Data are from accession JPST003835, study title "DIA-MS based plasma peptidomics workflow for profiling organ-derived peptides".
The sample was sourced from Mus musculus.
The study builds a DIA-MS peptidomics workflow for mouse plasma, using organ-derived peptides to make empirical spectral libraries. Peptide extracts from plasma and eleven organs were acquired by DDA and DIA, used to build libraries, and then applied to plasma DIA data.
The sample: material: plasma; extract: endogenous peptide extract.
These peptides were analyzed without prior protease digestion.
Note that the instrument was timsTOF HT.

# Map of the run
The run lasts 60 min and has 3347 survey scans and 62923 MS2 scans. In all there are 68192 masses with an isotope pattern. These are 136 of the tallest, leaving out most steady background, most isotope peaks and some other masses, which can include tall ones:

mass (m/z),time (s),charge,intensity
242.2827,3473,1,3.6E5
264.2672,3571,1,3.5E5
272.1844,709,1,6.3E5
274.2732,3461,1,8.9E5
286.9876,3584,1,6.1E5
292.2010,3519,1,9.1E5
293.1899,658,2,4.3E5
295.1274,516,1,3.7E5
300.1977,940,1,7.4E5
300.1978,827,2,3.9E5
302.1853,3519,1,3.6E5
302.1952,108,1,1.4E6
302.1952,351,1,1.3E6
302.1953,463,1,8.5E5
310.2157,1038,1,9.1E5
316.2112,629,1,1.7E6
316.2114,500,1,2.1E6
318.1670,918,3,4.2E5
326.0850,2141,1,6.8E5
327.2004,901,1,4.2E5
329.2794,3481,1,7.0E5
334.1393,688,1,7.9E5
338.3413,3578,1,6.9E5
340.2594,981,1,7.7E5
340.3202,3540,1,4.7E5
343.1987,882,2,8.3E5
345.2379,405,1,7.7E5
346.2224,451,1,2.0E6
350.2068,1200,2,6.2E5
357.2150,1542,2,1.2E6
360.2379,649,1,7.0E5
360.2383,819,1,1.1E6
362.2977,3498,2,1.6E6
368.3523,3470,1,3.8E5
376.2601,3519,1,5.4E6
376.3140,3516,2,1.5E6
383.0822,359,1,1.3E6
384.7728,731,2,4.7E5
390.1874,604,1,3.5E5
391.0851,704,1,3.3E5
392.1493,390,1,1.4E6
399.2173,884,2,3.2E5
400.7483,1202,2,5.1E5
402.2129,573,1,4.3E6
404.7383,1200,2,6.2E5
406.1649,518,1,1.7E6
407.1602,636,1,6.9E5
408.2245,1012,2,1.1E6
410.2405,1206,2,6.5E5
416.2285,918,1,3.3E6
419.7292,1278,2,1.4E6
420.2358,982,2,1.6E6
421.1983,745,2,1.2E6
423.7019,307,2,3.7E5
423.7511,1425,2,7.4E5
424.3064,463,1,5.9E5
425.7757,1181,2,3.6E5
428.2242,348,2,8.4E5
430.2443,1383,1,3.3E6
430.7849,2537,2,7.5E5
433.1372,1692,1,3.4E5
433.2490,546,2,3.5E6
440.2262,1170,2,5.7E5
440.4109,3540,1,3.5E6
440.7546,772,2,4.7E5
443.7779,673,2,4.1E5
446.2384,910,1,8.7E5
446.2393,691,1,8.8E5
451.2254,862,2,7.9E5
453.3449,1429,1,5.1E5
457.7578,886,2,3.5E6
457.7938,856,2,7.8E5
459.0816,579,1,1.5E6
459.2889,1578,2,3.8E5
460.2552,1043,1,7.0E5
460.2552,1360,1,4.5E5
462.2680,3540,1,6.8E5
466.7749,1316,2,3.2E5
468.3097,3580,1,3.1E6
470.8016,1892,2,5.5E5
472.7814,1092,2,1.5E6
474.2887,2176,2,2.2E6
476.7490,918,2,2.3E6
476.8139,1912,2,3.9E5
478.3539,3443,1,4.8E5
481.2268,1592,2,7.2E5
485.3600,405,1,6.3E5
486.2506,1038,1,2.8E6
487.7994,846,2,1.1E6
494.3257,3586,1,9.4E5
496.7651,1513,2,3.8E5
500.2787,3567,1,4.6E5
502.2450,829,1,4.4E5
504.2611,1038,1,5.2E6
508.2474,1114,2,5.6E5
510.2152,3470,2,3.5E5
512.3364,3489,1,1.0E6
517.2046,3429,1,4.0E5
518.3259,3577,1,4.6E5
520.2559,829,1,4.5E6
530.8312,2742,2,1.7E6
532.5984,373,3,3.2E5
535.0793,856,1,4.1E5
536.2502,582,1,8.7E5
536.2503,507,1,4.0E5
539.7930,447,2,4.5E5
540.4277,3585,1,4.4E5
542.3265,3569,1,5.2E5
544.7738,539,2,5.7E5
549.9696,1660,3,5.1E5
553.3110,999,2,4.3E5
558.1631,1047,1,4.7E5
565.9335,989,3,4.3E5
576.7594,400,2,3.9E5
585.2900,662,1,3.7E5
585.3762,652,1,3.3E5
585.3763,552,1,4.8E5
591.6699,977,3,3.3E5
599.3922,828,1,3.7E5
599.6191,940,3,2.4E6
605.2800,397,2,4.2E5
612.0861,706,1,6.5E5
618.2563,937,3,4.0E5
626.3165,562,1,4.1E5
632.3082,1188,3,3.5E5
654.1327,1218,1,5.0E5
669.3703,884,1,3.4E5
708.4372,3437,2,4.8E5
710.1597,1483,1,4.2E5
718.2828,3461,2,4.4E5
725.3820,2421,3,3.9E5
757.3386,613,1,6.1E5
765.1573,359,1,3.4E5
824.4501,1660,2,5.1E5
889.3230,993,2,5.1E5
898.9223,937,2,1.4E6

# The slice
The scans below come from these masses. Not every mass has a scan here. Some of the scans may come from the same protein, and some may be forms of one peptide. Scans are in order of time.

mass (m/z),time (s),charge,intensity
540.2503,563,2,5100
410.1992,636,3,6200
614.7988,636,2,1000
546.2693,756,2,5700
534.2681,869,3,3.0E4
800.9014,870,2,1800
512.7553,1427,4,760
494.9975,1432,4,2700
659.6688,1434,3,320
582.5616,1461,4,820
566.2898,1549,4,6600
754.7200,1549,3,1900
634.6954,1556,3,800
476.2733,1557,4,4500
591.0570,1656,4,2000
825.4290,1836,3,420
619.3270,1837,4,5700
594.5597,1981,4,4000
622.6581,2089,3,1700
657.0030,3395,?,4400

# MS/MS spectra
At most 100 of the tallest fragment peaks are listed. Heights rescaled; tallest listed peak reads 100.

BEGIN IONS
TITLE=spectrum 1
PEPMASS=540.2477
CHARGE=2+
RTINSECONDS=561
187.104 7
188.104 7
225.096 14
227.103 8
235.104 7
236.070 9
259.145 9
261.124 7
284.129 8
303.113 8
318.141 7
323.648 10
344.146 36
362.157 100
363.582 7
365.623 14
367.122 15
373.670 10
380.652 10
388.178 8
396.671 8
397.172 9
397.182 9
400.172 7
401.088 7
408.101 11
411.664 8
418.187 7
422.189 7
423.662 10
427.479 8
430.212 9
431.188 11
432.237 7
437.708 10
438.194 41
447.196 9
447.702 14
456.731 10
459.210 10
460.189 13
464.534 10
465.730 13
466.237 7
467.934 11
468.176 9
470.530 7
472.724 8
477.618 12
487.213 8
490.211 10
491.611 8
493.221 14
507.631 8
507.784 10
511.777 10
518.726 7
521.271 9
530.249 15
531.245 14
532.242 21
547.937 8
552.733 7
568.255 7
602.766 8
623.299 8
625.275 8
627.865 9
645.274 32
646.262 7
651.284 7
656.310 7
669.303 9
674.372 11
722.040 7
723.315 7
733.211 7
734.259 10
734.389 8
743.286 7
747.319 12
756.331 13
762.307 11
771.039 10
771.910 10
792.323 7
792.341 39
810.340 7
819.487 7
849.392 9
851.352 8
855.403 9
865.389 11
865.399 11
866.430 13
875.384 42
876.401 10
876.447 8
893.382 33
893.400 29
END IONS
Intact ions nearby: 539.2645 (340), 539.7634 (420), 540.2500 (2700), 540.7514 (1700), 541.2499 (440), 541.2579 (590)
Explained peaks: y2 187.104, b2 225.096, b3-H2O 344.146, b3 362.157, b7(2+) 396.671, b8-H2O(2+) 438.194, b8(2+) 447.196, b4 459.210, b5 530.249, precursor-H2O(2+) 531.245, y5-H2O 532.242, b6 645.274, b7 792.341, y8 855.403, a8 865.399, b8-H2O 875.384, b8 893.382
Hits:
* SHHPADFTPA (99%)

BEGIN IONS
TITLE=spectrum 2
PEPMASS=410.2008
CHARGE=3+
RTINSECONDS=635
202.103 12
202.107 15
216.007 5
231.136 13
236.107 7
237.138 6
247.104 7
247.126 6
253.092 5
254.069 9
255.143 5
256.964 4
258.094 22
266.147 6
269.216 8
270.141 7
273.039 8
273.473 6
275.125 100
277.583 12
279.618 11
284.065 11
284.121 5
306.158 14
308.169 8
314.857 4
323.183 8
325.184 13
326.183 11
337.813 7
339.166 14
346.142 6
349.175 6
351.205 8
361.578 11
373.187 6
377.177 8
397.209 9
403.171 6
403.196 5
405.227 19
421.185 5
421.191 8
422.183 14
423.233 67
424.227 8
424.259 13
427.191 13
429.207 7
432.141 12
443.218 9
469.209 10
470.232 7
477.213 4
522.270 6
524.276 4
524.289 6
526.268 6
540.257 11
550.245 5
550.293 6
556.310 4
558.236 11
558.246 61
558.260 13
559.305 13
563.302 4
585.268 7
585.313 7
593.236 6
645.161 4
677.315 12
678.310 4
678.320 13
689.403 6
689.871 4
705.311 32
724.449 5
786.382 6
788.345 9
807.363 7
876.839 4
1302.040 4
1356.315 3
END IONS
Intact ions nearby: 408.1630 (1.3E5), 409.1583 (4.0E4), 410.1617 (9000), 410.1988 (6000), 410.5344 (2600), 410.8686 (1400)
Explained peaks: a2 247.126, y2 255.143, b2 275.125, int(HPA) 306.158, y3 326.183, y4-H2O 405.227, int(HPAD) 421.185, y4 423.233, y8(2+) 429.207, b4 443.218, y5 524.276, b5 558.246, a6 677.315, b6 705.311, y7 786.382, b7-H2O 788.345
Hits:
* HHPADFTPAVH (99%)

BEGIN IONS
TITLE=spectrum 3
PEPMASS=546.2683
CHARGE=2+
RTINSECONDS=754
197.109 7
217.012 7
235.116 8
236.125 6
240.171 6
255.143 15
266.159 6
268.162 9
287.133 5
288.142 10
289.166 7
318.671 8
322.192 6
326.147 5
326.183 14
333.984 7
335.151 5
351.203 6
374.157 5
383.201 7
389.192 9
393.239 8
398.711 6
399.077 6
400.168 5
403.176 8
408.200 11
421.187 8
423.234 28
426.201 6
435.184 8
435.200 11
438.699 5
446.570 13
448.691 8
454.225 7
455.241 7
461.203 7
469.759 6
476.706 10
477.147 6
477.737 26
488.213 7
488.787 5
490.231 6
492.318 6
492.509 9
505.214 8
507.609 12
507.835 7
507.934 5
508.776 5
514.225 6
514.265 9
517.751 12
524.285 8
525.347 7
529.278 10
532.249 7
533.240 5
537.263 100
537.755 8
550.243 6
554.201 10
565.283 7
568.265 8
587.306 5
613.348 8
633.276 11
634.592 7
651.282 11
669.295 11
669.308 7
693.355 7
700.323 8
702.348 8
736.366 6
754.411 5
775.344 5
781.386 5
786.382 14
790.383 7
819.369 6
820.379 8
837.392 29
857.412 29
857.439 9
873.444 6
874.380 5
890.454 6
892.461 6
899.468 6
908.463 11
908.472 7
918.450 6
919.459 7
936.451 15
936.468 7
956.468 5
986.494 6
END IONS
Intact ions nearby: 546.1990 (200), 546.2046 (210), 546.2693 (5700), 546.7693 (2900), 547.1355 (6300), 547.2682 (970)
Against scan 2, the neutral mass is about 137.06 Da lighter. Shared peaks include that scan's y2, y3, y4, y5 and y7. Shifted by that mass: that scan's b5 to 421.187 (b4 here).
Explained peaks: b2 235.116, y2 255.143, int(PAV) 268.162, b3-H2O 288.142, b6-H2O(2+) 326.147, y3 326.183, b6(2+) 335.151, b4-H2O 403.176, b4 421.187, y4 423.234, int(ADFT) 435.184, int(DFTP) 461.203, y9(2+) 477.737, y5 524.285, precursor-H2O(2+) 537.263, precursor-NH3(2+) 537.755, b5-H2O 550.243, b6-H2O 651.282, b6 669.295, y7 786.382, b8-H2O 819.369, b8 837.392, y8 857.412, a9 908.463, b9-H2O 918.450, b9-H2O isotope 919.459, b9 936.451
Hits:
* HPADFTPAVH (99%)

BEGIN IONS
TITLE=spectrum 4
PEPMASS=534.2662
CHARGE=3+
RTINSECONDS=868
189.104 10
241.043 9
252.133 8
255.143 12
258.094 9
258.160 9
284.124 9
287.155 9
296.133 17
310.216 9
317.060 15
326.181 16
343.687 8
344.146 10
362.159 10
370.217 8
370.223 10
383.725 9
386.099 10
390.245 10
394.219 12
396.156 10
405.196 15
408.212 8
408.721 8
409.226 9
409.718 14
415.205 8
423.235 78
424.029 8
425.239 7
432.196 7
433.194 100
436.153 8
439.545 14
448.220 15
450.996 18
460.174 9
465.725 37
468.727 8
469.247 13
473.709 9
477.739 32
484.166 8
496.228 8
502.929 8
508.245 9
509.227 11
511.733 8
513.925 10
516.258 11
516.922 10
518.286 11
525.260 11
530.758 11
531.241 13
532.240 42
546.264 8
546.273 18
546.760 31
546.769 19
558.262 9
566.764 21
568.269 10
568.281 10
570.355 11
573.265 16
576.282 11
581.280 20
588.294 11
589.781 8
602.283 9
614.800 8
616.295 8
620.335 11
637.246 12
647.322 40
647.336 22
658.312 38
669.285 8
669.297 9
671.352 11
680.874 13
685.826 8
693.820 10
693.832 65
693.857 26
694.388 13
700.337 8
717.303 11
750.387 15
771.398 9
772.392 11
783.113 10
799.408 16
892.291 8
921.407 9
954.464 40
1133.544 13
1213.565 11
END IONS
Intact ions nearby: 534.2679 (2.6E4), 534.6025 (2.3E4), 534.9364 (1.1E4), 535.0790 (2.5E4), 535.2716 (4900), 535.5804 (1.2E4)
Compared with scan 2, this peptide measures about 372.20 Da heavier. The peaks in common include that scan's y2, y3 and y4. Shifted by that mass: scan 2's b2 to 647.322 (b6 here).
Explained peaks: y2 255.143, int(PAD) 284.124, int(ASH) 296.133, y3 326.181, int(SHH-H2O) 344.146, int(SHH) 362.159, b8(2+) 408.212, y4 423.235, int(ASHH) 433.194, b9(2+) 465.725, y9-H2O(2+) 468.727, y9(2+) 477.739, int(PADFT) 532.240, y10(2+) 546.264, b11(2+) 589.781, y11(2+) 614.800, b6 647.322, y12(2+) 658.312, y6 671.352, y13(2+) 693.832, y14(2+) 750.387, y9 954.464
Hits:
* TLASHHPADFTPAVH (99%)

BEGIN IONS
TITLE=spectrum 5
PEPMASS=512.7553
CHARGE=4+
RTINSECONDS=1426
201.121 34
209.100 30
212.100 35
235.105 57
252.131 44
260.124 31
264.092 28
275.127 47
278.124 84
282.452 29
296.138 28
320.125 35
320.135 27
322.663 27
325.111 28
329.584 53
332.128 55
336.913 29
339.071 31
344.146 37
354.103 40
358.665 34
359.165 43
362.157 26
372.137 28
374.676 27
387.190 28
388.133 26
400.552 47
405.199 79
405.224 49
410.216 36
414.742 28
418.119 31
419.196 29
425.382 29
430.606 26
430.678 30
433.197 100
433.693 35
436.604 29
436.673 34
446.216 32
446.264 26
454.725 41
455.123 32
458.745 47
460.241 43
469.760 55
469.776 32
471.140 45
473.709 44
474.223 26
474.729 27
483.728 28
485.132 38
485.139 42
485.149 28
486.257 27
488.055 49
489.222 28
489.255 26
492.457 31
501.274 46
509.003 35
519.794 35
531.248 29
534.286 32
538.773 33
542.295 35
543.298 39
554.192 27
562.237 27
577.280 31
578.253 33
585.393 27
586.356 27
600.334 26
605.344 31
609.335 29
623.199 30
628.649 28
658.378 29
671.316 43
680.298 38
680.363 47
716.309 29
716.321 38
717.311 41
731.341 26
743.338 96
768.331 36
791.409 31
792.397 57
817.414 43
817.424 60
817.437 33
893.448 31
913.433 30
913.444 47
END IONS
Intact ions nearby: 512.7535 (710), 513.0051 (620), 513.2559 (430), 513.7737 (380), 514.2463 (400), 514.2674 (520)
Explained peaks: b3-H2O 278.124, b3 296.138, b7(2+) 358.665, a4 405.199, b4 433.197, y8(2+) 458.745, b9-H2O(2+) 473.709, b10(2+) 531.248, y10-NH3(2+) 534.286, y5 609.335, y6 680.363, b7 716.309, y7 817.424
Hits:
* ASHHPADFTPAVHASLDKF (90%)

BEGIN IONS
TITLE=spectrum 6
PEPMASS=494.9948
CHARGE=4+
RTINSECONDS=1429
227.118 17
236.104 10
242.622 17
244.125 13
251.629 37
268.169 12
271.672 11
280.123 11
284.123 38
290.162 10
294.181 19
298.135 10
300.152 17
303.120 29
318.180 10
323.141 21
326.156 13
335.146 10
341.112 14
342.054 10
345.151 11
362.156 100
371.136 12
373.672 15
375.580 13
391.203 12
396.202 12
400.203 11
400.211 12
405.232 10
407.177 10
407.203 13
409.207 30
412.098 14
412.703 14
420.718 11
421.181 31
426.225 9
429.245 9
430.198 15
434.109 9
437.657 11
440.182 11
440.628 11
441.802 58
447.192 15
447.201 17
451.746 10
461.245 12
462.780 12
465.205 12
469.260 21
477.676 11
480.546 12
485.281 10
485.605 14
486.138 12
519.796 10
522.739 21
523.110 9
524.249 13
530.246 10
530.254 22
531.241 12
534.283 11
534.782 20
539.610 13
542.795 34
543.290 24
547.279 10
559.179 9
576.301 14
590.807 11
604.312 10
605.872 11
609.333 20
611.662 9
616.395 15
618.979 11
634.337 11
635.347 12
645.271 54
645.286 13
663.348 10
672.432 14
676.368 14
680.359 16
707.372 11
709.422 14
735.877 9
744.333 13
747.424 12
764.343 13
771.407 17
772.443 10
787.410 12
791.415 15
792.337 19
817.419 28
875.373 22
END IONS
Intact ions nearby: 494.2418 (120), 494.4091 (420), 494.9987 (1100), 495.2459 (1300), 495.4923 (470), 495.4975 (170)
Compared with scan 5, the neutral mass is about 71.04 Da lighter. The peaks in common include that scan's y6 and y7. Shifted by that mass, divided by the ion's charge: scan 5's b4 to 362.156 (b3 here), b7 to 645.271 (b6 here), b7(2+) to 323.141 (b6(2+) here).
Explained peaks: int(PAD) 284.123, y2 294.181, b6(2+) 323.141, b3 362.156, y7-H2O(2+) 400.211, y3 409.207, int(HPAD) 421.181, b8(2+) 447.201, b5 530.246, b10(2+) 531.241, y10-NH3(2+) 534.283, y10(2+) 542.795, b6 645.271, y6 680.359, a7 764.343, b7 792.337, y7 817.419, b8-H2O 875.373
Hits:
* SHHPADFTPAVHASLDKF (99%)

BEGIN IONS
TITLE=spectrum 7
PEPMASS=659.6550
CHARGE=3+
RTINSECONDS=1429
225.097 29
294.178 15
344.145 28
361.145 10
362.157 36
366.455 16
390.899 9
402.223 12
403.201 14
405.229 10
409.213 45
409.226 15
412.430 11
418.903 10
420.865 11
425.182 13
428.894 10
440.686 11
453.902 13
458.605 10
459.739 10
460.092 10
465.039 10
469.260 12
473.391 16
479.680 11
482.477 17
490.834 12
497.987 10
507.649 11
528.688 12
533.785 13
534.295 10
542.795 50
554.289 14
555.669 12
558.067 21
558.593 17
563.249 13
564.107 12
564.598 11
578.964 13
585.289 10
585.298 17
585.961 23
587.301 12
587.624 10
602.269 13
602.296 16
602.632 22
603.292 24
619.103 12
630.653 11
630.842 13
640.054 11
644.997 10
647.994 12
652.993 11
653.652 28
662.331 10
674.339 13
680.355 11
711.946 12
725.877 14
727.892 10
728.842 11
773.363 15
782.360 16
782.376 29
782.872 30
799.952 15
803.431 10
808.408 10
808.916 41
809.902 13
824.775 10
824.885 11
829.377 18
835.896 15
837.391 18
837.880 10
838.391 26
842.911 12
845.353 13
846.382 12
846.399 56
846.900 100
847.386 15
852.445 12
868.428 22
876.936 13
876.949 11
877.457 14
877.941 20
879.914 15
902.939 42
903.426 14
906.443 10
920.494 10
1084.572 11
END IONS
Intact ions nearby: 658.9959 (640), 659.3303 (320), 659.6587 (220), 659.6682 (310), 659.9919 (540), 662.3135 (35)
The same neutral mass as scan 6, in a different charge state and at about the same time. Recurring here: scan 6's b3, y2, y3, y6 and y10(2+).
Explained peaks: b2 225.097, y2 294.178, b3-H2O 344.145, b3 362.157, y3 409.213, y10-H2O(2+) 533.785, y10(2+) 542.795, precursor-H2O(3+) 653.652, y6 680.355, y15(2+) 808.408, y16-NH3(2+) 868.428, y16(2+) 876.936, b17(2+) 906.443, y10 1084.572
Hits:
* SHHPADFTPAVHASLDKF (90%)

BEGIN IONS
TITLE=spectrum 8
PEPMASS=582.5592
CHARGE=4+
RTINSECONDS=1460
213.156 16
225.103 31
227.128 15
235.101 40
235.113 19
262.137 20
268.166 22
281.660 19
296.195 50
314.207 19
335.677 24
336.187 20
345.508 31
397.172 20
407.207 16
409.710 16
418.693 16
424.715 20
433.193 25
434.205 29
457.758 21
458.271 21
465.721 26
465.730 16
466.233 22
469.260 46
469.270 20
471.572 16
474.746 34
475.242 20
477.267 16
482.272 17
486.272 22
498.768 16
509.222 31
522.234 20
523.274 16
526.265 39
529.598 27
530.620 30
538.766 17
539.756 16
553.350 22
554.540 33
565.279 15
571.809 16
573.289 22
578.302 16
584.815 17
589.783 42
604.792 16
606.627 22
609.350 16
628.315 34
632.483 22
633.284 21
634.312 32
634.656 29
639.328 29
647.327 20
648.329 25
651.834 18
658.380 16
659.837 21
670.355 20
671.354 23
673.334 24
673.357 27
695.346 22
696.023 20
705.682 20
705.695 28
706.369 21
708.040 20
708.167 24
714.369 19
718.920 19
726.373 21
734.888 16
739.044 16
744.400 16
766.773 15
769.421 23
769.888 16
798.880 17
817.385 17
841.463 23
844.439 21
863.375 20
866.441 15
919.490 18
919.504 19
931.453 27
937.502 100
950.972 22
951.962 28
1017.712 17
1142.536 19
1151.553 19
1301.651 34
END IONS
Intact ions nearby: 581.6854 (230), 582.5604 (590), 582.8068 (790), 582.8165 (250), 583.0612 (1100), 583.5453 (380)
Explained peaks: b2 213.156, y2 262.137, int(PAV) 268.166, b3-H2O 296.195, b3 314.207, y6(2+) 335.677, int(ASHH) 433.193, y9(2+) 469.260, b11(2+) 571.809, precursor-NH3(4+) 578.302, y11-NH3(2+) 584.815, y18(3+) 634.312, y6 670.355, y20(3+) 705.695, y14-NH3(2+) 726.373, y14(2+) 734.888, b14(2+) 744.400, y7 769.421, b8-H2O 841.463, y9-H2O 919.504, y9 937.502, y18(2+) 950.972
Hits:
* LVTLASHHPADFTPAVHASLDK (90%)

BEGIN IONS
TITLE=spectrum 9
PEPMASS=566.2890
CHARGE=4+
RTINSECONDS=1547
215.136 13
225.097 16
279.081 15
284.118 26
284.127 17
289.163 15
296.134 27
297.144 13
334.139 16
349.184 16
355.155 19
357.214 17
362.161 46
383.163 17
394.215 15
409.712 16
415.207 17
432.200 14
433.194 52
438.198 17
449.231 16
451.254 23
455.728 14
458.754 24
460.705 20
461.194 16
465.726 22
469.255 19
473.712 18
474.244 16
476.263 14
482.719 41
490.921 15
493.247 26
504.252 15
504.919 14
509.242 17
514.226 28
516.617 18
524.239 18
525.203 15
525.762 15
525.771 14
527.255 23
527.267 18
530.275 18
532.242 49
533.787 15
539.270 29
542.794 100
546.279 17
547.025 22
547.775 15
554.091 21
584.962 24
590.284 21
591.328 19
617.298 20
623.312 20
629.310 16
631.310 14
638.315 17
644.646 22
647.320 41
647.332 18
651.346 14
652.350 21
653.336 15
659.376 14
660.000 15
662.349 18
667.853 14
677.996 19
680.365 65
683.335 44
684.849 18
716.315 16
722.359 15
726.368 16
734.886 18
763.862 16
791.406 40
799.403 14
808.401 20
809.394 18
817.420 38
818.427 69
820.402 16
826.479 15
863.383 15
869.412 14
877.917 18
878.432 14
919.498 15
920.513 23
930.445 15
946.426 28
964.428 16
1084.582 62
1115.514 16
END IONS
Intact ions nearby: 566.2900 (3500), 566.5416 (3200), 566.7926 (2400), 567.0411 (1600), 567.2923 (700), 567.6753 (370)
Against scan 5, the neutral mass is about 214.13 Da heavier. The peaks in common include that scan's y6, y7 and y8(2+). Shifted by that mass, divided by the ion's charge: scan 5's b4 to 647.332 (b6 here), b7 to 930.445 (b9 here), b7(2+) to 465.726 (b9(2+) here), b10(2+) to 638.315 (b12(2+) here).
Explained peaks: b2 215.136, int(PAD) 284.127, int(ASH) 296.134, int(ADF) 334.139, int(LDK) 357.214, int(SHH) 362.161, int(ASHH) 433.194, y8(2+) 458.754, b9(2+) 465.726, int(PAVHA) 476.263, int(PADFT) 532.242, y10-H2O(2+) 533.787, b10(2+) 539.270, y10(2+) 542.794, y16(3+) 584.962, b6-H2O 629.310, b12(2+) 638.315, b6 647.332, y6-H2O 662.349, y6 680.365, y19(3+) 683.335, b7-H2O 726.368, y7-H2O 799.403, y15(2+) 808.401, y7 817.420, b9 930.445, y10 1084.582
Hits:
* TLASHHPADFTPAVHASLDKF (99%)

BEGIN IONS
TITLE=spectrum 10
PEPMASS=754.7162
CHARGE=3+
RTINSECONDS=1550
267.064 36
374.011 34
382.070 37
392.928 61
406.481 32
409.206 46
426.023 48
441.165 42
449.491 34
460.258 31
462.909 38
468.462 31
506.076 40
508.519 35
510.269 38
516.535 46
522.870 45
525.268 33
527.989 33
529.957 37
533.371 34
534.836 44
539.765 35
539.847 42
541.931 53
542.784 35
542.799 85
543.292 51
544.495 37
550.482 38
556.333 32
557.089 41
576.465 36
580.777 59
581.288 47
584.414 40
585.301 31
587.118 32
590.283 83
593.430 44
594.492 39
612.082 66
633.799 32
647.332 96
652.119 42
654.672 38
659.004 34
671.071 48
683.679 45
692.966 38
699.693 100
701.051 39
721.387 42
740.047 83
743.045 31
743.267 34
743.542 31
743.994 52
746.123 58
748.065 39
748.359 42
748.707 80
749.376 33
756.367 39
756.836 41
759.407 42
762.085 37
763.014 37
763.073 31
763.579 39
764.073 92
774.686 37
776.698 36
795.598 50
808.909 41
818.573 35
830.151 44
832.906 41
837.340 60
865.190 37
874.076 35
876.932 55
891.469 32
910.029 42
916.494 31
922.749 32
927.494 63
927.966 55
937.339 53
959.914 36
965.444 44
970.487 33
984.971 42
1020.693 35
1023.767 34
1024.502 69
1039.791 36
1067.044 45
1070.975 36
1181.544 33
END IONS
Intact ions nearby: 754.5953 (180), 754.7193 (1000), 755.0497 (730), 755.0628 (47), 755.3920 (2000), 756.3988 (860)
Compared with scan 6, this peptide measures about 285.18 Da heavier. Recurring here: scan 6's y3 and y10(2+). Shifted by that mass: scan 6's b3 to 647.332 (b6 here).
Explained peaks: y3 409.206, b5 510.269, y10(2+) 542.799, b11-H2O(2+) 580.777, b6 647.332, precursor-H2O(3+) 748.707, y16(2+) 876.932, y8 916.494, y9-NH3 970.487, b19(2+) 984.971, y19(2+) 1024.502
Hits:
* TLASHHPADFTPAVHASLDKF (90%)

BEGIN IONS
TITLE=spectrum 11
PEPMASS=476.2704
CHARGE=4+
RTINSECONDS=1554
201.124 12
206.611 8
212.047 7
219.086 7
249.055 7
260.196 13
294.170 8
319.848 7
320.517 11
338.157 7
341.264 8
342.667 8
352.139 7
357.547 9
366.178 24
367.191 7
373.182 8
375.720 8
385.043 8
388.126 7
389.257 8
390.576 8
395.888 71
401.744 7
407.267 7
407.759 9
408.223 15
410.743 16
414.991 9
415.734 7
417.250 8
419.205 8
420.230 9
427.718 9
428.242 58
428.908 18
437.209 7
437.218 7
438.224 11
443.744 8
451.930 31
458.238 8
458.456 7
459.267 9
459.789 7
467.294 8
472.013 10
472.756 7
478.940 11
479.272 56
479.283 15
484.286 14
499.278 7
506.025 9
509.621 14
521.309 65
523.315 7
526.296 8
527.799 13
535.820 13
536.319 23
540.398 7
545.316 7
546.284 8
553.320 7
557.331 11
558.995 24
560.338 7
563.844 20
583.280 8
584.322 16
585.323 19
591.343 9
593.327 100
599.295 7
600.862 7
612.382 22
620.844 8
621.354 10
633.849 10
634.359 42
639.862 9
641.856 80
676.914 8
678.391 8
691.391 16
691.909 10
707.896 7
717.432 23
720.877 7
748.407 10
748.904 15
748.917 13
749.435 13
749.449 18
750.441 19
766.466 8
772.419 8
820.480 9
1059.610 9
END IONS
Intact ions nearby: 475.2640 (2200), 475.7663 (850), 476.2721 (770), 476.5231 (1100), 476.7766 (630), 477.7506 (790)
Explained peaks: a2 201.124, y2 260.196, b9(3+) 357.547, b3 366.178, y3-H2O 389.257, b10(3+) 395.888, y3 407.267, b4-H2O 419.205, b11(3+) 428.242, b4 437.218, int(PVNF) 458.238, precursor-NH3(4+) 472.013, int(LRVD) 484.286, b13(3+) 499.278, y4 521.309, b9(2+) 535.820, b10-H2O(2+) 584.322, b10(2+) 593.327, y10(2+) 600.862, b11(2+) 641.856, b12(2+) 691.391, y6 717.432, b13(2+) 748.407, b13(2+) isotope 748.904
Hits:
* DLHAHKLRVDPVNFKL (90%)

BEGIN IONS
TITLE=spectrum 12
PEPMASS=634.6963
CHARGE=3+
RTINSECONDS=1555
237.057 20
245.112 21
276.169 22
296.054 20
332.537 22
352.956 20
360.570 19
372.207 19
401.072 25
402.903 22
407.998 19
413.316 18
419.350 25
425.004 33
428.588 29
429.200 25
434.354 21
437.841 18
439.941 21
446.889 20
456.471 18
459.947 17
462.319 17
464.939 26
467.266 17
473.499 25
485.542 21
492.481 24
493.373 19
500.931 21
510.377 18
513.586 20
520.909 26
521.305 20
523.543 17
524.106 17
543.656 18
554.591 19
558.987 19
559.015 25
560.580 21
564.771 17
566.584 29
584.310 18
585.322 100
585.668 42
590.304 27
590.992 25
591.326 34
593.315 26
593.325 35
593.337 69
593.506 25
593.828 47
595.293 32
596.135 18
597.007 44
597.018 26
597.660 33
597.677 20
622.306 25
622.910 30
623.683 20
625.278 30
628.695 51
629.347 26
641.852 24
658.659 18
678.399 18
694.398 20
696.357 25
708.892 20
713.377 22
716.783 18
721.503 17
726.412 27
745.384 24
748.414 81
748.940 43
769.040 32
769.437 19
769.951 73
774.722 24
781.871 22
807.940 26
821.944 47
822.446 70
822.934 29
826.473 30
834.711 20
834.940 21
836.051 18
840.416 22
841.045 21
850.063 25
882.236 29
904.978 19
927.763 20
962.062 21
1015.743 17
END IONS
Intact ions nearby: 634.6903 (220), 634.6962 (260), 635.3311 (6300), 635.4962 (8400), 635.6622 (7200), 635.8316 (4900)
Same neutral mass as scan 11, at another charge and at about the same time. Recurring here: scan 11's b10(2+), b11(2+), b13(2+) and y4.
Explained peaks: y4 521.305, b10(2+) 593.325, b10(2+) isotope 593.828, precursor-H2O(3+) 628.695, b11(2+) 641.852, b13(2+) 748.414, b14(2+) 821.944, b14(2+) isotope 822.446
Hits:
* DLHAHKLRVDPVNFKL (90%)

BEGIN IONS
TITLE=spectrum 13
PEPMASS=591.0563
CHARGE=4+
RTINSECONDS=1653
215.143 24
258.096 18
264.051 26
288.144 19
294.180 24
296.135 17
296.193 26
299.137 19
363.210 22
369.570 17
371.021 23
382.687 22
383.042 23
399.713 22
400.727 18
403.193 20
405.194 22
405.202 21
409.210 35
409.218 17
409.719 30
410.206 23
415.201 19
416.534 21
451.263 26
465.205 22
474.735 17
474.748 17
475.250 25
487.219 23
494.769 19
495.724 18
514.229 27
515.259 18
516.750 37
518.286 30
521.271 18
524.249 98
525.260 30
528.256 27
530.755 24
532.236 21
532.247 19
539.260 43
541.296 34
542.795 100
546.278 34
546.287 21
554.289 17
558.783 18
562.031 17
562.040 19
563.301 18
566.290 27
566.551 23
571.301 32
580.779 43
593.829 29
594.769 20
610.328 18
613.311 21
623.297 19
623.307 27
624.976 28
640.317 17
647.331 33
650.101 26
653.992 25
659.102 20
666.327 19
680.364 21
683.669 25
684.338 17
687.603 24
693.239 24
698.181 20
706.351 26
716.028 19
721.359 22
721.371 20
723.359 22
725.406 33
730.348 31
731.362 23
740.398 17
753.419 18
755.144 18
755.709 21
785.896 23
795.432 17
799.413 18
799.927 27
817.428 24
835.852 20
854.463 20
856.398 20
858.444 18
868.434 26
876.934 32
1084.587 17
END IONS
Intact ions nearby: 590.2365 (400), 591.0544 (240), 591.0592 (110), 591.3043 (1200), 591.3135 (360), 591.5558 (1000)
Against scan 9, the neutral mass is about 99.07 Da heavier. Recurring here: that scan's y6, y7, y10 and y10(2+). Shifted by that mass, divided by the ion's charge: scan 9's b9(2+) to 515.259 (b10(2+) here).
Explained peaks: y2 294.180, b3-H2O 296.193, y3 409.210, b10(2+) 515.259, y10(2+) 542.795, y21(4+) 566.290, y6 680.364, b14(2+) 723.359, y7-H2O 799.413, y7 817.428, y16-NH3(2+) 868.434, b17(2+) 876.934, y10 1084.587
Hits:
* VTLASHHPADFTPAVHASLDKF (90%)

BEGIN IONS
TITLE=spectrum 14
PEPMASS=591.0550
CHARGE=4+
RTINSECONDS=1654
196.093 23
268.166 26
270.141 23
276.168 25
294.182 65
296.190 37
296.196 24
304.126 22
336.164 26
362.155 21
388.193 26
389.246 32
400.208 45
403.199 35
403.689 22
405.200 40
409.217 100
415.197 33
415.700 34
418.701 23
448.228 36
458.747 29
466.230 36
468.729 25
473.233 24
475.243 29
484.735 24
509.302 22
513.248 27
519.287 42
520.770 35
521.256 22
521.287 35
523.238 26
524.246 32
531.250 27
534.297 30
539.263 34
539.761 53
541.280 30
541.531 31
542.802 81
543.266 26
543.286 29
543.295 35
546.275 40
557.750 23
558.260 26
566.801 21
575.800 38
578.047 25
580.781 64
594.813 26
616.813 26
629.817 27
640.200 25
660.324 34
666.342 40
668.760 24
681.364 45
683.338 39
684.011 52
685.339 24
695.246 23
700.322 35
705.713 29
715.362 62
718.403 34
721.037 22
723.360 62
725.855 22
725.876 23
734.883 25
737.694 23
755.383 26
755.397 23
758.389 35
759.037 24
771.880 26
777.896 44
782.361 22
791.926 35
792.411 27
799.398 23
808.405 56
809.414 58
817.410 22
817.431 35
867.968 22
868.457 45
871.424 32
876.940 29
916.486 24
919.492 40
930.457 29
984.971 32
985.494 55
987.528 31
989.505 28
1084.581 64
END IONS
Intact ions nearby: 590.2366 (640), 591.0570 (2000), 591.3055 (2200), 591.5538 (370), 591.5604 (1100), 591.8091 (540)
Same precursor as scan 13 and at about the same time. Shared peaks include scan 13's b14(2+), b17(2+), y2, y7, y10 and y10(2+).
Explained peaks: int(PAV) 268.166, y2 294.182, b3-H2O 296.196, int(SHH) 362.155, y7-H2O(2+) 400.208, y7(2+) 409.217, y8(2+) 458.747, y10(2+) 542.802, y19(3+) 683.338, y13-H2O(2+) 715.362, y20(3+) 721.037, b14(2+) 723.360, y7-H2O 799.398, y15(2+) 808.405, y7 817.410, b17(2+) 876.940, y8 916.486, y9 987.528, y10 1084.581
Hits:
* VTLASHHPADFTPAVHASLDKF (90%)

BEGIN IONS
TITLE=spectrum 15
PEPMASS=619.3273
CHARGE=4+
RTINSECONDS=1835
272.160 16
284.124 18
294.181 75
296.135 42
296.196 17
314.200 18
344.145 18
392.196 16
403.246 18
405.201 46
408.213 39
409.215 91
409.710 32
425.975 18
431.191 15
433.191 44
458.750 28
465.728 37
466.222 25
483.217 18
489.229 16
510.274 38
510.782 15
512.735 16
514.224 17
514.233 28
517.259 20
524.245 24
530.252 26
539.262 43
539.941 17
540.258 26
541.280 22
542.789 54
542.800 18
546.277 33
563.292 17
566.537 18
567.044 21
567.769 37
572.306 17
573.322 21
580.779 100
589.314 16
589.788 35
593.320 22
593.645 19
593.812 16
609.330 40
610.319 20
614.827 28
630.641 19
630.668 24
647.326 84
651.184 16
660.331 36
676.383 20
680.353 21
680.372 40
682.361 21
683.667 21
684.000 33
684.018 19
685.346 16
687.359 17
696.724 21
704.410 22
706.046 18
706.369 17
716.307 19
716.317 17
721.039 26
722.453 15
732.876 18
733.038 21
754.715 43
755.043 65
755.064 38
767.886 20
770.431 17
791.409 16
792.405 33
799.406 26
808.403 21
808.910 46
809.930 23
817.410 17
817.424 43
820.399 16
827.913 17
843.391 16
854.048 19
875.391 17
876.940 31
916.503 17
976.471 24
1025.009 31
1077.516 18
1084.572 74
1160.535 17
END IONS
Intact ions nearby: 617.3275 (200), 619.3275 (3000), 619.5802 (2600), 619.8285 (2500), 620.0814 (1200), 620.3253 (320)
Compared with scan 13, this peptide measures about 113.08 Da heavier. Recurring here: that scan's y2, y3, y6, y7, y10 and y10(2+).
Explained peaks: int(LAS) 272.160, int(PAD) 284.124, y2 294.181, int(ASH) 296.135, b3-H2O 296.196, y3 409.215, int(PADF) 431.191, int(ASHH) 433.191, y8(2+) 458.750, y10(2+) 542.789, int(PAVHAS) 563.292, y11(2+) 593.320, y5 609.330, precursor-H2O(4+) 614.827, y17(3+) 630.641, y6 680.353, b7-H2O 704.410, y20(3+) 721.039, y21(3+) 754.715, y21(3+) isotope 755.043, y7-H2O 799.406, y15(2+) 808.403, y7 817.424, y16(2+) 876.940, y8 916.503, y10 1084.572
Hits:
* LVTLASHHPADFTPAVHASLDKF (99%)

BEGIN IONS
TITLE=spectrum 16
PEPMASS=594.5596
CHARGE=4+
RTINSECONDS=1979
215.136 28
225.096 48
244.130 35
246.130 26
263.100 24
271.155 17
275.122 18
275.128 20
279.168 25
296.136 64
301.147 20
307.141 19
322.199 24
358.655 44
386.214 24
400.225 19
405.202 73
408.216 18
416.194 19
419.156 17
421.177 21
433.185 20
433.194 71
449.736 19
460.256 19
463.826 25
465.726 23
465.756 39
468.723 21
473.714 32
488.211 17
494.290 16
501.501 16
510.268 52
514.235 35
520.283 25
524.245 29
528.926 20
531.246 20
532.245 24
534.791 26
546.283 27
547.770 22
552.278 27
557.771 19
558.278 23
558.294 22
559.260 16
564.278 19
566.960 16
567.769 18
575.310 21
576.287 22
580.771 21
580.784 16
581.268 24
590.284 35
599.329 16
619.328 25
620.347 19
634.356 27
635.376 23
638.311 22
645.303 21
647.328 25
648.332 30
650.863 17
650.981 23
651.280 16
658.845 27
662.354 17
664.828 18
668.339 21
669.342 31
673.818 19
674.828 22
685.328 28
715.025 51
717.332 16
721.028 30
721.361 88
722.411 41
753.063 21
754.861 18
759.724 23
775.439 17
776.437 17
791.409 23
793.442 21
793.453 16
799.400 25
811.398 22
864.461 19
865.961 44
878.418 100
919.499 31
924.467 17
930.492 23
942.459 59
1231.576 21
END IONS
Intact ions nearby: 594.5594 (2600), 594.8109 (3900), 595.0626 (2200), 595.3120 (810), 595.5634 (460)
Explained peaks: b2 215.136, y2 279.168, b8(2+) 408.216, b9(2+) 465.726, y8(2+) 465.756, b5 510.268, b11-H2O(2+) 580.784, y11(2+) 599.329, a6 619.328, y5 635.376, b12(2+) 638.311, b6 647.328, b13-H2O(2+) 664.828, y18(3+) 668.339, b13(2+) 673.818, y20(3+) 721.028, y6 722.411, y7-H2O 775.439, y7 793.442, y17-H2O(2+) 924.467, y8 930.492
Hits:
* TLASHHPADFTPAVHASLDKFL (50%)
* TLASHHPADFTPAVHASLDKFI (50%)
The sequence fits with Ile and with Leu.

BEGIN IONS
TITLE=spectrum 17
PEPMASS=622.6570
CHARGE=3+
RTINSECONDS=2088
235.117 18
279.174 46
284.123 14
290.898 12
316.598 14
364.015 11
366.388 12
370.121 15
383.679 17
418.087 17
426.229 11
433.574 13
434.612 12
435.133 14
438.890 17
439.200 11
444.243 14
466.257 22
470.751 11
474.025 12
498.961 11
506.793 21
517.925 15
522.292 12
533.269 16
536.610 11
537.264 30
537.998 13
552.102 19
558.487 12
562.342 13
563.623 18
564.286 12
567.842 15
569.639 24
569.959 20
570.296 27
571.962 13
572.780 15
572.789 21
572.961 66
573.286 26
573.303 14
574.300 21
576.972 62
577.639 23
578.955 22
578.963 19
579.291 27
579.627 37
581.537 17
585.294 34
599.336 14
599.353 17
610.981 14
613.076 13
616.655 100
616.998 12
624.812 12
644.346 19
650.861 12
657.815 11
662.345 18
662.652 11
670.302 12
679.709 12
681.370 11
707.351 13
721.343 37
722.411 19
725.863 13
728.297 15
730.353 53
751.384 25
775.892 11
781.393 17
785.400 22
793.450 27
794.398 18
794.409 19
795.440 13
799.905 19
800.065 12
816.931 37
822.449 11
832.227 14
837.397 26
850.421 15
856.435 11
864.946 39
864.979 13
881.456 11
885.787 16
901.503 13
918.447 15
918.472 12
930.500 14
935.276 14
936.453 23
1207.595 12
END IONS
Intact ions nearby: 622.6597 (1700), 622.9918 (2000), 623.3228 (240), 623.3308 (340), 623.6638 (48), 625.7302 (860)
Explained peaks: b2 235.117, y2 279.174, int(PAD) 284.123, b7(2+) 383.679, int(SLDK) 444.243, y4 522.292, b10(2+) 537.264, b11(2+) 572.780, y16(3+) 576.972, y11(2+) 599.336, precursor-H2O(3+) 616.655, b14-H2O(2+) 721.343, y6 722.411, b14(2+) 730.353, b15-H2O(2+) 785.400, y7 793.450, b15(2+) 794.398, b8 837.397, y16-NH3(2+) 856.435, y16(2+) 864.946, b9-H2O 918.447, y8 930.500, b9 936.453
Hits:
* HPADFTPAVHASLDKFL (50%)
* HPADFTPAVHASLDKFI (50%)
The sequence fits with Ile and with Leu.

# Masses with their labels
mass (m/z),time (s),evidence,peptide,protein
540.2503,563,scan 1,SHHPADFTPA,Hba (or a close relative)
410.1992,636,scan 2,HHPADFTPAVH,Hba (or a close relative)
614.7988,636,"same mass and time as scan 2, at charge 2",HHPADFTPAVH,Hba (or a close relative)
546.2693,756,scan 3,HPADFTPAVH,Hba (or a close relative)
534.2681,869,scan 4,TLASHHPADFTPAVH,Hba (or a close relative)
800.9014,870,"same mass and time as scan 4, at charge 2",TLASHHPADFTPAVH,Hba (or a close relative)
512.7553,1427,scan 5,ASHHPADFTPAVHASLDKF,Hba (or a close relative)
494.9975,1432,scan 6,SHHPADFTPAVHASLDKF,Hba (or a close relative)
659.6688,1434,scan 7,SHHPADFTPAVHASLDKF,Hba (or a close relative)
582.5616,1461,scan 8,LVTLASHHPADFTPAVHASLDK,Hba (or a close relative)
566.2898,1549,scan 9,TLASHHPADFTPAVHASLDKF,Hba (or a close relative)
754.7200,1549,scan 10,TLASHHPADFTPAVHASLDKF,Hba (or a close relative)
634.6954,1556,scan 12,DLHAHKLRVDPVNFKL,Hba (or a close relative)
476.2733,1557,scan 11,DLHAHKLRVDPVNFKL,Hba (or a close relative)
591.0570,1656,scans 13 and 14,VTLASHHPADFTPAVHASLDKF,Hba (or a close relative)
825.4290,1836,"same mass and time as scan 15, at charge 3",LVTLASHHPADFTPAVHASLDKF,Hba (or a close relative)
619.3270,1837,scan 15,LVTLASHHPADFTPAVHASLDKF,Hba (or a close relative)
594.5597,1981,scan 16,TLASHHPADFTPAVHASLDKFL (I or L uncertain),Hba (or a close relative)
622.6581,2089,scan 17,HPADFTPAVHASLDKFL (I or L uncertain),Hba (or a close relative)
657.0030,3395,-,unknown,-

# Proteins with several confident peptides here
- Scans 1, 2, 3, 4, 5, 6, 7, 8, 9, 10, 11, 12, 13, 14, 15, 16 and 17: 13 peptides of Hemoglobin subunit alpha (Hba, P01942). These scans cover residues 86-101 and 107-130 of its 142 residues.